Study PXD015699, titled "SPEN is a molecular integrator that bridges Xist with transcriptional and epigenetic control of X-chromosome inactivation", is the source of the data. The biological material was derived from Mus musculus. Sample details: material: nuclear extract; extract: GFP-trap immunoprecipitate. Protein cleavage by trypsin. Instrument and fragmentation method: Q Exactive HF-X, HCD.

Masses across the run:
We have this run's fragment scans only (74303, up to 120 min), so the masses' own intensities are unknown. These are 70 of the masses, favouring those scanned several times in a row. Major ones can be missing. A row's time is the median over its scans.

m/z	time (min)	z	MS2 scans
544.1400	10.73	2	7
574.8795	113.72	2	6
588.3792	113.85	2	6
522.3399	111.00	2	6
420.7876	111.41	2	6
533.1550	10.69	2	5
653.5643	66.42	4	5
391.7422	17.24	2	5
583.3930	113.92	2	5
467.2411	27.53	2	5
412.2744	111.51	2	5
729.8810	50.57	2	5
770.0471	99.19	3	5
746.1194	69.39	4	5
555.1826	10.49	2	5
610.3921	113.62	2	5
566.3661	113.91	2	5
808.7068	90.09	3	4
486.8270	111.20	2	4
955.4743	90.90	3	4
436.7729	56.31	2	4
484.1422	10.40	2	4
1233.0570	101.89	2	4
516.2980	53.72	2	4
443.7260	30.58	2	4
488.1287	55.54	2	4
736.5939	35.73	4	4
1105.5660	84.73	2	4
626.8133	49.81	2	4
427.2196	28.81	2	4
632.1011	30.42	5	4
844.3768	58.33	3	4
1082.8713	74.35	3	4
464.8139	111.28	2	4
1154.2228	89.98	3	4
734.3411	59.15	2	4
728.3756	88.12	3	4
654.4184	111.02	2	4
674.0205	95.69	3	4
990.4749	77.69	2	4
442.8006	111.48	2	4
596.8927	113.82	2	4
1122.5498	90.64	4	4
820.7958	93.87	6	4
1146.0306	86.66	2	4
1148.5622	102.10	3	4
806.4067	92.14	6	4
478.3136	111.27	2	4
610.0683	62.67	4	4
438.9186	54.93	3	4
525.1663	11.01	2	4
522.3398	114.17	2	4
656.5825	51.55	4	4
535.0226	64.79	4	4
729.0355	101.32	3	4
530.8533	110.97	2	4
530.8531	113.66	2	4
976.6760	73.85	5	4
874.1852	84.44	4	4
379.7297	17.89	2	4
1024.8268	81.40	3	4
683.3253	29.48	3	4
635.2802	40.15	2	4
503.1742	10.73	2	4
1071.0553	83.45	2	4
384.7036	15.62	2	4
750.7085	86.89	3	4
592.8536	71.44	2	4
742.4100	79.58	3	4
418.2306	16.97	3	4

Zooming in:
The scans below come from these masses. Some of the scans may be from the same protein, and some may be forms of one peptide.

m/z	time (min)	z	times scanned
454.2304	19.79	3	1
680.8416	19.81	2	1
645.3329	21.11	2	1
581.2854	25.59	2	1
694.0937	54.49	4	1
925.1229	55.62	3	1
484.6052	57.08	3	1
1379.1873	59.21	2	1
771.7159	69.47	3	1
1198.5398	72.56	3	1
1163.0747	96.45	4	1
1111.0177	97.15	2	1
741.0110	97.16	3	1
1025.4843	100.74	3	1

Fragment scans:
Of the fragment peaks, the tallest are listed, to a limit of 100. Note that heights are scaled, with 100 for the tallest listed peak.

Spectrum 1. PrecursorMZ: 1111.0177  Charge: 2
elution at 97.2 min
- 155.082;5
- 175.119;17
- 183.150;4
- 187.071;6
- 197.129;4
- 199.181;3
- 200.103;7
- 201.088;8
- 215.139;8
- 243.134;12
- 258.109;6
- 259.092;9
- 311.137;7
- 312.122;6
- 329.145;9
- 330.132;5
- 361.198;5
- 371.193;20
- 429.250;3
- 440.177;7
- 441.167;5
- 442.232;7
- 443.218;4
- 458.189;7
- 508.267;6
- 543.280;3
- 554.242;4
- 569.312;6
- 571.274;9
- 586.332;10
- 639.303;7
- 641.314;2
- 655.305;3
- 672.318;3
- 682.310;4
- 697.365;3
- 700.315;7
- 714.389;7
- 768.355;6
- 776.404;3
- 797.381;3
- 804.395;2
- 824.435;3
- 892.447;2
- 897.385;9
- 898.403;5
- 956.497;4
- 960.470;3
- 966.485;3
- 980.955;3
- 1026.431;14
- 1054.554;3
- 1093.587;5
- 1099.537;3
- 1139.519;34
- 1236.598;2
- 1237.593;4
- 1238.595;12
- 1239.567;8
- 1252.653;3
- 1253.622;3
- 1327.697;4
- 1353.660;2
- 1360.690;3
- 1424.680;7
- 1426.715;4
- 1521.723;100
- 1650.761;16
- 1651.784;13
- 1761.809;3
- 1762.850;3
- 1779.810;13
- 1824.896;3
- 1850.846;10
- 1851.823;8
Candidate peptides:
- LEQAEEPWVLEEEMFWR | very strong
From: Zinc finger protein 568 (Znf568, E9PYI1)
Ions assigned:
y11+ 1521.72
y8+ 1139.52
b3+ 371.19
y1+ 175.12
y12+ 1650.76
y7+ 1026.43
y13+ 1779.81
y9+ 1238.60
b2+ 243.13
y14+ 1850.85
b5+ 571.27
internal EQA 329.15
internal EE 259.09
y6+ 897.39
a2+ 215.14
internal AE 201.09
y4+ 639.30
internal EQAE 458.19
internal QA 200.10
b6+ 700.32
internal EQA-H2O 311.14
y10+ 1424.68
b4+ 442.23
internal EQ 258.11
y3+ 508.27
internal AEE-H2O 312.12
y5+ 768.36
internal AEE 330.13
y2+ 361.20
b6-H2O+ 682.31
b5-NH3+ 554.24
a5+ 543.28
y15-H2O++ 980.96
y13-H2O+ 1761.81
a6+ 672.32
b7+ 797.38

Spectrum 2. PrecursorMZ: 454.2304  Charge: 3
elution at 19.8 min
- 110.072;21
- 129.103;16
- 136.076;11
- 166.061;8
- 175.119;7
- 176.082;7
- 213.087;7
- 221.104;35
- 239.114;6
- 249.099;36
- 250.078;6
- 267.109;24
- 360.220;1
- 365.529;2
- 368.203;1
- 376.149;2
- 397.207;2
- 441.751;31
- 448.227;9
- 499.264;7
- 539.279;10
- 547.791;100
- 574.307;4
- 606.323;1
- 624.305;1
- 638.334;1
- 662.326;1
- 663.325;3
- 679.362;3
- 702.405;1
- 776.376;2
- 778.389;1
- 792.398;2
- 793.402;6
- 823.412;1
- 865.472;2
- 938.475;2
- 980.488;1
Candidate peptides:
- EHPDYKYRPR | very strong
From: Transcription factor SOX-2 (Sox2, P48432) (or a close relative)
Ions assigned:
y8++ 547.79
b2-H2O+ 249.10
y6++ 441.75
b2+ 267.11
H immonium 110.07
Y immonium 136.08
y8-NH3++ 539.28
parent-H2O+++ 448.23
y7++ 499.26
internal PD 213.09
y1+ 175.12
a2+ 239.11
y4-NH3+ 574.31
y8+++ 365.53
internal PDY 376.15
y6-NH3+ 865.47
y5-NH3+ 702.41
y5++ 360.22
y7-NH3+ 980.49
internal PDYKYR 823.41

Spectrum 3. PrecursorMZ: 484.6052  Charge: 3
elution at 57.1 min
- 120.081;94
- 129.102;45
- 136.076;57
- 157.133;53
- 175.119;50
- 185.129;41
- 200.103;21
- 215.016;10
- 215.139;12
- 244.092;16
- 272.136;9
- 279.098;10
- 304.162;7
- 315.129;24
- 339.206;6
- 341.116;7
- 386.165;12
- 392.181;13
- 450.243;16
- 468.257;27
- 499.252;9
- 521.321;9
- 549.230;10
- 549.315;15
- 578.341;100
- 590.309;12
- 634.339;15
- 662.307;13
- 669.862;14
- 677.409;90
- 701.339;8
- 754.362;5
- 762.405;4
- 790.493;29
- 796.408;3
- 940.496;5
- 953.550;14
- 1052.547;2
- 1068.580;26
Candidate peptides:
- IAAQDYIVGAFRK | very strong
From: Twinkle mtDNA helicase (Twnk, Q8CIW5)
Ions assigned:
y5+ 578.34
F immonium 120.08
y6+ 677.41
Y immonium 136.08
a2+ 157.13
y1-H2O+ 129.10
b2+ 185.13
y7+ 790.49
y9+ 1068.58
internal AQD 315.13
internal AQ 200.10
internal QD 244.09
y11++ 634.34
y12++ 669.86
y8+ 953.55
internal DYI 392.18
b6+ 662.31
y10-NH3++ 590.31
internal AAQD 386.17
internal DY 279.10
y4+ 521.32
b5+ 499.25
y6++ 339.21

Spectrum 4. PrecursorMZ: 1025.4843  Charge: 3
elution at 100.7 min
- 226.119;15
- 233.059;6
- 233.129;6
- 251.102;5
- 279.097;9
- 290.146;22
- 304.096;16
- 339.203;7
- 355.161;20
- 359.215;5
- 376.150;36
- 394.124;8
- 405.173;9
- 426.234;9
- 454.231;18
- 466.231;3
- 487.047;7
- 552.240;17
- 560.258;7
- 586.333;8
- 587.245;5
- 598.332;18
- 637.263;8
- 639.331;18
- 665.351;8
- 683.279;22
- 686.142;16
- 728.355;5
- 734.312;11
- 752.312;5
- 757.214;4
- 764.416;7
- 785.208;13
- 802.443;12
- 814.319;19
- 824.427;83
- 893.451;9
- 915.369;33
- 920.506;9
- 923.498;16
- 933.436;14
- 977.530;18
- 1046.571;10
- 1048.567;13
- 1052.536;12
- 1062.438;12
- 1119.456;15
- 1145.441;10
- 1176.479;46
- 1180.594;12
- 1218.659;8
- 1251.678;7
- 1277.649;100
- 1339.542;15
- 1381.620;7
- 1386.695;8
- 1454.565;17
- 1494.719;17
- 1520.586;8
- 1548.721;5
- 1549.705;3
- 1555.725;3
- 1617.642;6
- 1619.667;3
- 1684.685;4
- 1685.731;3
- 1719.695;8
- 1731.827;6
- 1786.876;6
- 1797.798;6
Candidate peptides:
- APCQAGDLRDM[Oxidation]ISM[Oxidation]YLPGAEVPEPAAPSR | strong
From: Transcription factor SOX-2 (Sox2, P48432)
Ions assigned:
y13+ 1277.65
y8+ 824.43
internal PGAE 355.16
internal PGAEV 454.23
y6+ 598.33
y13++ 639.33
y9+ 923.50
internal PGA 226.12
y10+ 1052.54
y12+ 1180.59
internal LPGA 339.20
b16+ 1797.80
internal PEPAA 466.23

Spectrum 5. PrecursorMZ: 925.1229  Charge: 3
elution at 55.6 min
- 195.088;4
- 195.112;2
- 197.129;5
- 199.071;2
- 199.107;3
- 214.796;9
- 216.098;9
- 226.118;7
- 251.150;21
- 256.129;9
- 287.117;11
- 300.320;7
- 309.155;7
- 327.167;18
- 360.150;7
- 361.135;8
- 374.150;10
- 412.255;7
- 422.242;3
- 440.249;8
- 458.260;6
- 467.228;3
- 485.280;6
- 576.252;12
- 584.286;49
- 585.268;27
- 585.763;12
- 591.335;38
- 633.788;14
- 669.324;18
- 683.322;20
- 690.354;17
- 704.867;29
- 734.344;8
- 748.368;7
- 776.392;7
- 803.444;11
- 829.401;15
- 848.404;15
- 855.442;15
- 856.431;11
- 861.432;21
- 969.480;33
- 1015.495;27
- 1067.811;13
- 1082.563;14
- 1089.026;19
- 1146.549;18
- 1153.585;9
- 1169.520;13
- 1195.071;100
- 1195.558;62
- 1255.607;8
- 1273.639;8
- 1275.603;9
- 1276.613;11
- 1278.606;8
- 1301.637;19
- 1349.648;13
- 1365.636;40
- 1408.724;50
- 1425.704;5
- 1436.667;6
Candidate peptides:
- LHM[Oxidation]AQHYQSGPVPGTAINGTLPLSHM | very strong
From: a variant or close relative of Transcription factor SOX-2 (Sox2, P48432)
Ions assigned:
y14+ 1408.72
y5+ 584.29
b12+ 1365.64
y9+ 969.48
y14++ 704.87
b2+ 251.15
b12++ 683.32
b12-CH4SO+ 1301.64
internal PGTA 327.17
y8+ 855.44
b11++ 633.79
y10+ 1082.56
b10+ 1169.52
b10-H2O++ 576.25
y2+ 287.12
y3+ 374.15
internal PGT 256.13
b6+ 734.34
internal PGTAI 440.25

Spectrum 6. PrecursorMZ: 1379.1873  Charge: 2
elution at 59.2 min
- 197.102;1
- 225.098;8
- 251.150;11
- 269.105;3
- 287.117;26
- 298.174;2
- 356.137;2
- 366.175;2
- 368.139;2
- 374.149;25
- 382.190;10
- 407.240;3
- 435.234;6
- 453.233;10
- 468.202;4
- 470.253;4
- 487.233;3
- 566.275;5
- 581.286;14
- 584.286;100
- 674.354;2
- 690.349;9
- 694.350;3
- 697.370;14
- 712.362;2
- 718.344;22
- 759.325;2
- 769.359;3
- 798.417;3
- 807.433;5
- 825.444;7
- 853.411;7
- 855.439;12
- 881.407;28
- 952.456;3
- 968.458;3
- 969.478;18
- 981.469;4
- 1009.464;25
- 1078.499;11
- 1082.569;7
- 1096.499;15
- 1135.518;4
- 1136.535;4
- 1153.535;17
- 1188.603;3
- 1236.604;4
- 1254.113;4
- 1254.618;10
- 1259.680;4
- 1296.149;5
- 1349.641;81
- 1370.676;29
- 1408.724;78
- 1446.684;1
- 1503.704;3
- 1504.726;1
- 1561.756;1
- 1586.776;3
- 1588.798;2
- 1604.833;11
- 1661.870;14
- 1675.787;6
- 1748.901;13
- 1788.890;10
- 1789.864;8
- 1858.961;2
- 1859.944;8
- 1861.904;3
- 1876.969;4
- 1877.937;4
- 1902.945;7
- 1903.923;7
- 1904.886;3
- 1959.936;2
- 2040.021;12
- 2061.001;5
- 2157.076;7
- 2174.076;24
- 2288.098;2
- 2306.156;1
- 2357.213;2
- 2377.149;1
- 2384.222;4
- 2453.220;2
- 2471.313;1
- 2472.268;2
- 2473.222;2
Compared with scan 5, this peptide measures about 15.99 Da lighter. Recurring here: scan 5's b2+, y2+, y3+, y5+, y8+, y9+, y10+ and y14+. Shifted by that mass: that scan's b6+ to 718.34, b12+ to 1349.64.
Candidate peptides:
- LHMAQHYQSGPVPGTAINGTLPLSHM | very strong
From: a variant or close relative of Transcription factor SOX-2 (Sox2, P48432)
Ions assigned:
y5+ 584.29
b12+ 1349.64
y14+ 1408.72
parent-NH3++ 1370.68
b7+ 881.41
y2+ 287.12
b8+ 1009.46
y3+ 374.15
b21+ 2174.08
b6+ 718.34
y9+ 969.48
b9+ 1096.50
y6+ 697.37
y17+ 1661.87
b5+ 581.29
y18+ 1748.90
y8+ 855.44
y20+ 2040.02
b9-H2O+ 1078.50
y16+ 1604.83
b2+ 251.15
b17+ 1788.89
b4+ 453.23
y24++ iso1 1254.62
b3+ 382.19
a6+ 690.35
internal SH 225.10
y19-NH3+ 1859.94
b18+ 1902.95
y10+ 1082.57
a7+ 853.41
internal PLSH 435.23
b16+ 1675.79
y5-H2O+ 566.28
b25-NH3++ 1296.15
b20+ 2061.00
y24++ 1254.11
y19+ 1876.97
b10-H2O+ 1135.52
a8+ 981.47
internal HMAQ 468.20
b23+ 2384.22
b14+ 1503.70
y2-H2O+ 269.11
y23++ 1188.60
y7+ 798.42
y4+ 487.23
y9-NH3+ 952.46
y3-H2O+ 356.14
b24-H2O+ 2453.22
internal PLS 298.17
b19+ 1959.94
y22-NH3+ 2288.10
y19-H2O+ 1858.96
b13+ 1446.68
internal SH-CO 197.10

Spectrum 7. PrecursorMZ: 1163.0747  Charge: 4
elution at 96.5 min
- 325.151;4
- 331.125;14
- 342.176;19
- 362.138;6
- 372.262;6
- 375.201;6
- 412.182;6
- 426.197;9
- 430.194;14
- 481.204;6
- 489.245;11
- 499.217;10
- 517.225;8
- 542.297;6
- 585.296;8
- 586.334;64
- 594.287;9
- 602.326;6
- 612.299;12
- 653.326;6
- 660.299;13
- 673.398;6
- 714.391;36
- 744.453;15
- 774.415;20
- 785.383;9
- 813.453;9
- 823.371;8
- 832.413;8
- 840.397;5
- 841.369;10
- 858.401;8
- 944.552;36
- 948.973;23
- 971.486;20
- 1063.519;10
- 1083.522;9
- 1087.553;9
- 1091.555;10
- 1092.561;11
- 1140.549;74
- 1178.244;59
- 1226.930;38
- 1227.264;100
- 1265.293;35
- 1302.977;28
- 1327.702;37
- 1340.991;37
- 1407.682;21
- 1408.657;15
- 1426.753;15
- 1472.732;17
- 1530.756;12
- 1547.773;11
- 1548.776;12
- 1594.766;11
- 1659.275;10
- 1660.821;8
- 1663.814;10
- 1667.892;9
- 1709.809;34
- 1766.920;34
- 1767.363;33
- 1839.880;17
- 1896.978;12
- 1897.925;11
Candidate peptides:
- SVNESLNNLFITEEDYQALRTSIDAYDNFDNISLAQRLEK | strong
From: Clathrin heavy chain 1 (Cltc, Q68FD5)
Ions assigned:
y31+++ iso1 1227.26
y10++ 586.33
y31+++ 1226.93
y8+ 944.55
y29++ 1709.81
y16++ 948.97
y13++ 774.42
b9+ 971.49
internal LNN 342.18
y25++ 1472.73
y31++ 1839.88
b4+ 430.19
internal NES 331.13
y16+ 1896.98
b6-H2O+ 612.30
y27++ 1594.77
internal NNLF 489.25
y28++ 1659.28
b8-NH3+ 841.37
y27+++ 1063.52
b5-H2O+ 499.22
b8+ 858.40
b5+ 517.23
b4-H2O+ 412.18
internal NLF 375.20
y5+ 673.40
b8-H2O+ 840.40

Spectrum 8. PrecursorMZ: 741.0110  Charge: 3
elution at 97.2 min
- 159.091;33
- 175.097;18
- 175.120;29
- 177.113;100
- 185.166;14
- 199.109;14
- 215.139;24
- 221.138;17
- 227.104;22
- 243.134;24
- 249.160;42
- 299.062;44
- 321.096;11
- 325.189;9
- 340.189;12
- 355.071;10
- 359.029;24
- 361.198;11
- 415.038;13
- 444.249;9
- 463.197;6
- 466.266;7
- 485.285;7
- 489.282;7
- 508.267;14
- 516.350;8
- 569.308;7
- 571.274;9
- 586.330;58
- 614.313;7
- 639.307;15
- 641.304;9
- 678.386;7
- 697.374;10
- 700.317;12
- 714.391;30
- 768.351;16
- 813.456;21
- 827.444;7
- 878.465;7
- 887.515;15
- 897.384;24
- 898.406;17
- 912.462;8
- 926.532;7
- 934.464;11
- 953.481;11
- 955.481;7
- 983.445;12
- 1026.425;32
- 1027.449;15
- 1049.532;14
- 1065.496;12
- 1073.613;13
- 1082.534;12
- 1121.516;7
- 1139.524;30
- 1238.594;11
Same neutral mass as scan 1, in a different charge state and at about the same time. The peaks in common include that scan's y2+, y3+, y4+, y5+, y6+, y7+, y8+ and y9+.
Candidate peptides:
- LEQAEEPWVLEEEMFWR | very strong
From: Zinc finger protein 568 (Znf568, E9PYI1)
Ions assigned:
W immonium 159.09
y7+ 1026.43
y8+ 1139.52
y1+ 175.12
y6+ 897.38
a2+ 215.14
b2+ 243.13
y5+ 768.35
y4+ 639.31
y3+ 508.27
b9-NH3+ 1065.50
b6+ 700.32
b8+ 983.45
y2+ 361.20
y9+ 1238.59
b5+ 571.27
y8-H2O+ 1121.52

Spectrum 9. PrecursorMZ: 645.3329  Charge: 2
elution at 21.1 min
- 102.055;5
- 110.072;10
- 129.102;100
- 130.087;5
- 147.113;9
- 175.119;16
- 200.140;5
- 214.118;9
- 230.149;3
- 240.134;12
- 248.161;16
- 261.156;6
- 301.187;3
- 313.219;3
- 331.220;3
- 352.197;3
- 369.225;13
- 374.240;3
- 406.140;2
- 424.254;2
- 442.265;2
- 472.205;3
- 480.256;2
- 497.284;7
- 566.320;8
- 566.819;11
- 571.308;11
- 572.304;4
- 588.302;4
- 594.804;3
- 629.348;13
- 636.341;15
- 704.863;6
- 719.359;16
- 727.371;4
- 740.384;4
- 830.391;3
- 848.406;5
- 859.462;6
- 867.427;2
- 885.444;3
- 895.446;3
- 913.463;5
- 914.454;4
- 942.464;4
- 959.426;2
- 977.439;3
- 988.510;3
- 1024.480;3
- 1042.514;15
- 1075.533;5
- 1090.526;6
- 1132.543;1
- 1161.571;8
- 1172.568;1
Candidate peptides:
- KALEEPGSTEKT | very strong
From: SR-related CTD-associated factor 11 (Scaf11, E9PZM7)
Ions assigned:
y2+ 248.16
y7+ 719.36
b10+ 1042.51
b5+ 571.31
y11+ 1161.57
y10+ 1090.53
b9+ 913.46
y8+ 848.41
y1-H2O+ 102.06
b2+ 200.14
b3+ 313.22
y2-H2O+ 230.15
y9+ 977.44
internal PGSTE 472.21
b9-H2O+ 895.45
y8-H2O+ 830.39
b4-H2O+ 424.25
b4+ 442.27
y9-H2O+ 959.43

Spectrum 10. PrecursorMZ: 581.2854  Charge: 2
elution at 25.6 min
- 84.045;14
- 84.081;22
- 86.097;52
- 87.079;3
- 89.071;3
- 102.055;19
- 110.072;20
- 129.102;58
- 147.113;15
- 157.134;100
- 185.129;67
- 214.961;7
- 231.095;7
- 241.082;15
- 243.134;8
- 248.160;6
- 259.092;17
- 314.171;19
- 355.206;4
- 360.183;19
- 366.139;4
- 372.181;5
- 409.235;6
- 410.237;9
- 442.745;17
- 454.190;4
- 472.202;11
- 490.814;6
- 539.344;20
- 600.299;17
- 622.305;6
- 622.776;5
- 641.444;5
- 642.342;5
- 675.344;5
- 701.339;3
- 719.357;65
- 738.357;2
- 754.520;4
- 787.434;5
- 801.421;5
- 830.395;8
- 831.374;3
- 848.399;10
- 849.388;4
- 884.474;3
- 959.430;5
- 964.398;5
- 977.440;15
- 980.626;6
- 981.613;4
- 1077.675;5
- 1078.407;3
Against scan 9, this peptide measures about 128.10 Da lighter. The peaks in common include that scan's y2+, y7+, y8+ and y9+. Shifted by that mass: that scan's b3+ to 185.13 (b2+ here), b4+ to 314.17 (b3+ here).
Candidate peptides:
- ALEEPGSTEKT | very strong
From: SR-related CTD-associated factor 11 (Scaf11, E9PZM7)
Ions assigned:
a2+ 157.13
b2+ 185.13
y7+ 719.36
L/I immonium 86.10
K-NH3 immonium 84.08
y7++ 360.18
y1-H2O+ 102.06
b3+ 314.17
internal EE 259.09
internal PGSTEK 600.30
y9+ 977.44
internal EE-H2O 241.08
E-H2O immonium 84.05
internal PGSTE 472.20
y8+ 848.40
internal LE 243.13
y8-H2O+ 830.40
internal TE 231.10
y2+ 248.16
y6+ 622.31
y9-H2O+ 959.43
y8-NH3+ 831.37

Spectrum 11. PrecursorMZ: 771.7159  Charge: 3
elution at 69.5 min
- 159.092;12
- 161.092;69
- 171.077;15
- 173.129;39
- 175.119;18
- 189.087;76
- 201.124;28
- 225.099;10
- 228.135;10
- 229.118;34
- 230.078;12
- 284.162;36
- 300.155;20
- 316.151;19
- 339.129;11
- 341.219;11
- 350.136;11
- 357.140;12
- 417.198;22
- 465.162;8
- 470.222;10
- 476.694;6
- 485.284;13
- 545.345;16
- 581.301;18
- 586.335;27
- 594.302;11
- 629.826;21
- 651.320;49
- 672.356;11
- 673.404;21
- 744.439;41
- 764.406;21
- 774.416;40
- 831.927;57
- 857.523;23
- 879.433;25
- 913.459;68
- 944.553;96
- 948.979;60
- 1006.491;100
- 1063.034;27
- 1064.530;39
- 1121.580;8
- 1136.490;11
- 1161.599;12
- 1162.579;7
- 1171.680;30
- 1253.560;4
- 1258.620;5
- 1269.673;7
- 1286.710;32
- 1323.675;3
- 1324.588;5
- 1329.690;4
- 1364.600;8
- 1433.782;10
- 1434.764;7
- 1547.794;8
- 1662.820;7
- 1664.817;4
Against scan 7, the neutral mass is about 2336.14 Da lighter. Recurring here: scan 7's y5+, y8+, y13++ and y16++.
Candidate peptides:
- TSIDAYDNFDNISLAQRLEK | very strong
From: Clathrin heavy chain 1 (Cltc, Q68FD5)
Ions assigned:
y17++ 1006.49
y8+ 944.55
b2+ 189.09
a2+ 161.09
y15++ 913.46
y16++ 948.98
y14++ 831.93
y6+ 744.44
y13++ 774.42
internal SI-CO 173.13
b3-H2O+ 284.16
internal ID 229.12
y11+ 1286.71
y10+ 1171.68
internal SI 201.12
y18++ 1063.03
y7+ 857.52
b4+ 417.20
y5+ 673.40
internal IDA 300.16
internal SID 316.15
y4+ 545.35
b2-H2O+ 171.08
internal DN 230.08
internal DAY 350.14
y12+ 1433.78
internal NI 228.14
b5-H2O+ 470.22
internal DAYD 465.16
y11-NH3+ 1269.67

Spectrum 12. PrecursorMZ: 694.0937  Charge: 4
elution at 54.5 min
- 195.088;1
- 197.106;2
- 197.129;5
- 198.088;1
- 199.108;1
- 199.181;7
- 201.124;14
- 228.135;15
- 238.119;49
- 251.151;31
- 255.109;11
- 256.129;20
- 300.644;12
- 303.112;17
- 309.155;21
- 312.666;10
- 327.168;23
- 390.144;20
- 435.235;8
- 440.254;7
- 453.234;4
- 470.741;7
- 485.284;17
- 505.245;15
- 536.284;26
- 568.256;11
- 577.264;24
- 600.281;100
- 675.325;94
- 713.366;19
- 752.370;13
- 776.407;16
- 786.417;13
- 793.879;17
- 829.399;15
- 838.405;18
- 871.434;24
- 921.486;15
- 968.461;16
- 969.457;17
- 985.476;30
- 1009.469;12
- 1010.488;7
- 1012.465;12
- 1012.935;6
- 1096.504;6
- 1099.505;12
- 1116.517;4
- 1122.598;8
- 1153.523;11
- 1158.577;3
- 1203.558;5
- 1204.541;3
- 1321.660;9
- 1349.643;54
Relative to scan 6, the neutral mass is about 15.99 Da heavier. The peaks in common include that scan's b2+, b8+, b9+ and b12+. Moved by the same mass: scan 6's y3+ to 390.14, y5+ to 600.28, y6+ to 713.37, y8+ to 871.43, y9+ to 985.48.
Candidate peptides:
- LHMAQHYQSGPVPGTAINGTLPLSHM[Oxidation] | very strong
From: a variant or close relative of Transcription factor SOX-2 (Sox2, P48432)
Ions assigned:
y5+ 600.28
b12++ 675.33
b12+ 1349.64
internal PGT-H2O 238.12
b2+ 251.15
y9+ 985.48
y5-CH4SO+ 536.28
y8+ 871.43
b10++ 577.26
internal PGTA 327.17
internal PGT 256.13
y3+ 390.14
y6+ 713.37
b16++ 838.41
y2+ 303.11
b15-H2O++ 793.88
y9-CH4SO+ 921.49
internal IN 228.14
b16-H2O++ 829.40
internal LS 201.12
b14++ 752.37
y5++ 300.64
b8+ 1009.47
b10+ 1153.52
b10-H2O++ 568.26
internal PLSH 435.24
internal PGTAI 440.25
b9+ 1096.50
internal PV 197.13

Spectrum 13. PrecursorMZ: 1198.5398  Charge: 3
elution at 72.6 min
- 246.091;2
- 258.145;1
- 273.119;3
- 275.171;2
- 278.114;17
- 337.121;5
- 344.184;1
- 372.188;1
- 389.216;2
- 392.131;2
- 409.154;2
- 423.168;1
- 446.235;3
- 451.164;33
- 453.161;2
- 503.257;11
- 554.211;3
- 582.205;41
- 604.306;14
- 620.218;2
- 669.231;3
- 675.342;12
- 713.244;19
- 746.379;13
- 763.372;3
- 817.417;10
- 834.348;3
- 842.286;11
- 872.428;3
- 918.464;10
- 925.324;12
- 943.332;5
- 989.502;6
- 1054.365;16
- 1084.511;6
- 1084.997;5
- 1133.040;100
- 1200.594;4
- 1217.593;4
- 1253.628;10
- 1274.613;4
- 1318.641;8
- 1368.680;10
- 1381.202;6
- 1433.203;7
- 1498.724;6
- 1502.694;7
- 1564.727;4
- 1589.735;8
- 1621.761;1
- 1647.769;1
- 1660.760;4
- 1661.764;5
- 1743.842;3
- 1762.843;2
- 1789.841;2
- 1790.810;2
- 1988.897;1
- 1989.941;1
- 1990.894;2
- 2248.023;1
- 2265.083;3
Candidate peptides:
- [Acetyl]-MYNMM[Oxidation]ETELKPPGPQQASGGGGGGGNATAAATGGNQK | strong
- [Acetyl]-MYNM[Oxidation]METELKPPGPQQASGGGGGGGNATAAATGGNQK | very weak
From: Transcription factor SOX-2 (Sox2, P48432)
Ions assigned (best match):
y27++ 1133.04
b4+ 582.21
b3+ 451.16
internal YN 278.11
y6+ 604.31
y8+ 746.38
y7+ 675.34
y5+ 503.26
y10+ 918.46
y31++ 1368.68
y29++ 1253.63
y9+ 817.42
y20+ 1589.74
y19+ 1502.69
y32++ 1433.20
y11+ 989.50
y26++ 1084.51
y21+ iso1 1661.76
b2+ 337.12
y15+ 1274.61
y21+ 1660.76
y14+ 1217.59
y27+ 2265.08
y4+ 446.24
internal ASGG 273.12
a4+ 554.21
internal NM 246.09
y2+ 275.17
internal YNM 409.15
y3+ 389.22
y27-NH3+ 2248.02
y3-NH3+ 372.19
internal TEL 344.18
y2-NH3+ 258.15
a3+ 423.17

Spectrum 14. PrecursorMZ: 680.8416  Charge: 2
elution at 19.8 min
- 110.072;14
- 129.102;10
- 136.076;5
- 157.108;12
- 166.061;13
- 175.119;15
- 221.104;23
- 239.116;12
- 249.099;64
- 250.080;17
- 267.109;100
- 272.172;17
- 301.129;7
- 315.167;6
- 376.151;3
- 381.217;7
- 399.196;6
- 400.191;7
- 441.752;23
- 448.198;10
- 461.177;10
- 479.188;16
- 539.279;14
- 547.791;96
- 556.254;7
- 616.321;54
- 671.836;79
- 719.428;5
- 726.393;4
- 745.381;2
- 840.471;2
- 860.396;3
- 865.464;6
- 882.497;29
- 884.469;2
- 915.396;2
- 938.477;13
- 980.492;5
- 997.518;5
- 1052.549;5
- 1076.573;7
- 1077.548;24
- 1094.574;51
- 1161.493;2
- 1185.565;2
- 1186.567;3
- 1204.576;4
The same neutral mass as scan 2, in a different charge state and at about the same time. The peaks in common include scan 2's b2+, y1+, y6++ and y8++.
Candidate peptides:
- EHPDYKYRPR | very strong
From: Transcription factor SOX-2 (Sox2, P48432) (or a close relative)
Ions assigned:
b2+ 267.11
y8++ 547.79
parent-H2O++ 671.84
b2-H2O+ 249.10
y9++ 616.32
y8+ 1094.57
y6+ 882.50
y8-NH3+ 1077.55
y6++ 441.75
y2+ 272.17
b4+ 479.19
y1+ 175.12
H immonium 110.07
y8-NH3++ 539.28
a2+ 239.12
y1-H2O+ 157.11
b4-H2O+ 461.18
y8-H2O+ 1076.57
y6-NH3+ 865.46
y7-NH3+ 980.49
y7+ 997.52
Y immonium 136.08
y5+ 719.43
b9+ 1186.57
internal PDY 376.15
b7-H2O+ 915.40

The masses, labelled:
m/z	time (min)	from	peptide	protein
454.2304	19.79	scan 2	EHPDYKYRPR	Sox2 (or a close relative)
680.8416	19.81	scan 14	EHPDYKYRPR	Sox2 (or a close relative)
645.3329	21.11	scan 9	KALEEPGSTEKT	Scaf11
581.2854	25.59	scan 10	ALEEPGSTEKT	Scaf11
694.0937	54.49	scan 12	LHMAQHYQSGPVPGTAINGTLPLSHM[Oxidation]	a variant or close relative of Sox2
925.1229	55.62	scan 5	LHM[Oxidation]AQHYQSGPVPGTAINGTLPLSHM	a variant or close relative of Sox2
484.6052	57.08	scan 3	IAAQDYIVGAFRK	Twnk
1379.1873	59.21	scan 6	LHMAQHYQSGPVPGTAINGTLPLSHM	a variant or close relative of Sox2
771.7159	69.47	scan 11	TSIDAYDNFDNISLAQRLEK	Cltc
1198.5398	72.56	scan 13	[Acetyl]-MYNMM[Oxidation]ETELKPPGPQQASGGGGGGGNATAAATGGNQK (site uncertain)	Sox2
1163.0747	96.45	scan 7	SVNESLNNLFITEEDYQALRTSIDAYDNFDNISLAQRLEK	Cltc
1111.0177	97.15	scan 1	LEQAEEPWVLEEEMFWR	Znf568
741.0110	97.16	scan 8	LEQAEEPWVLEEEMFWR	Znf568
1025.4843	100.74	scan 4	APCQAGDLRDM[Oxidation]ISM[Oxidation]YLPGAEVPEPAAPSR	Sox2

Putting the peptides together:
- Scans 2, 4, 5, 6, 12, 13 and 14: 4 peptides of Transcription factor SOX-2 (Sox2, P48432) or of its close relatives.
- Scans 7 and 11: 2 peptides of Clathrin heavy chain 1 (Cltc, Q68FD5). These scans cover residues 1462-1501 of its 1675 residues.
- Scans 9 and 10: 2 peptides of SR-related CTD-associated factor 11 (Scaf11, E9PZM7). These scans cover residues 1445-1456 of its 1456 residues.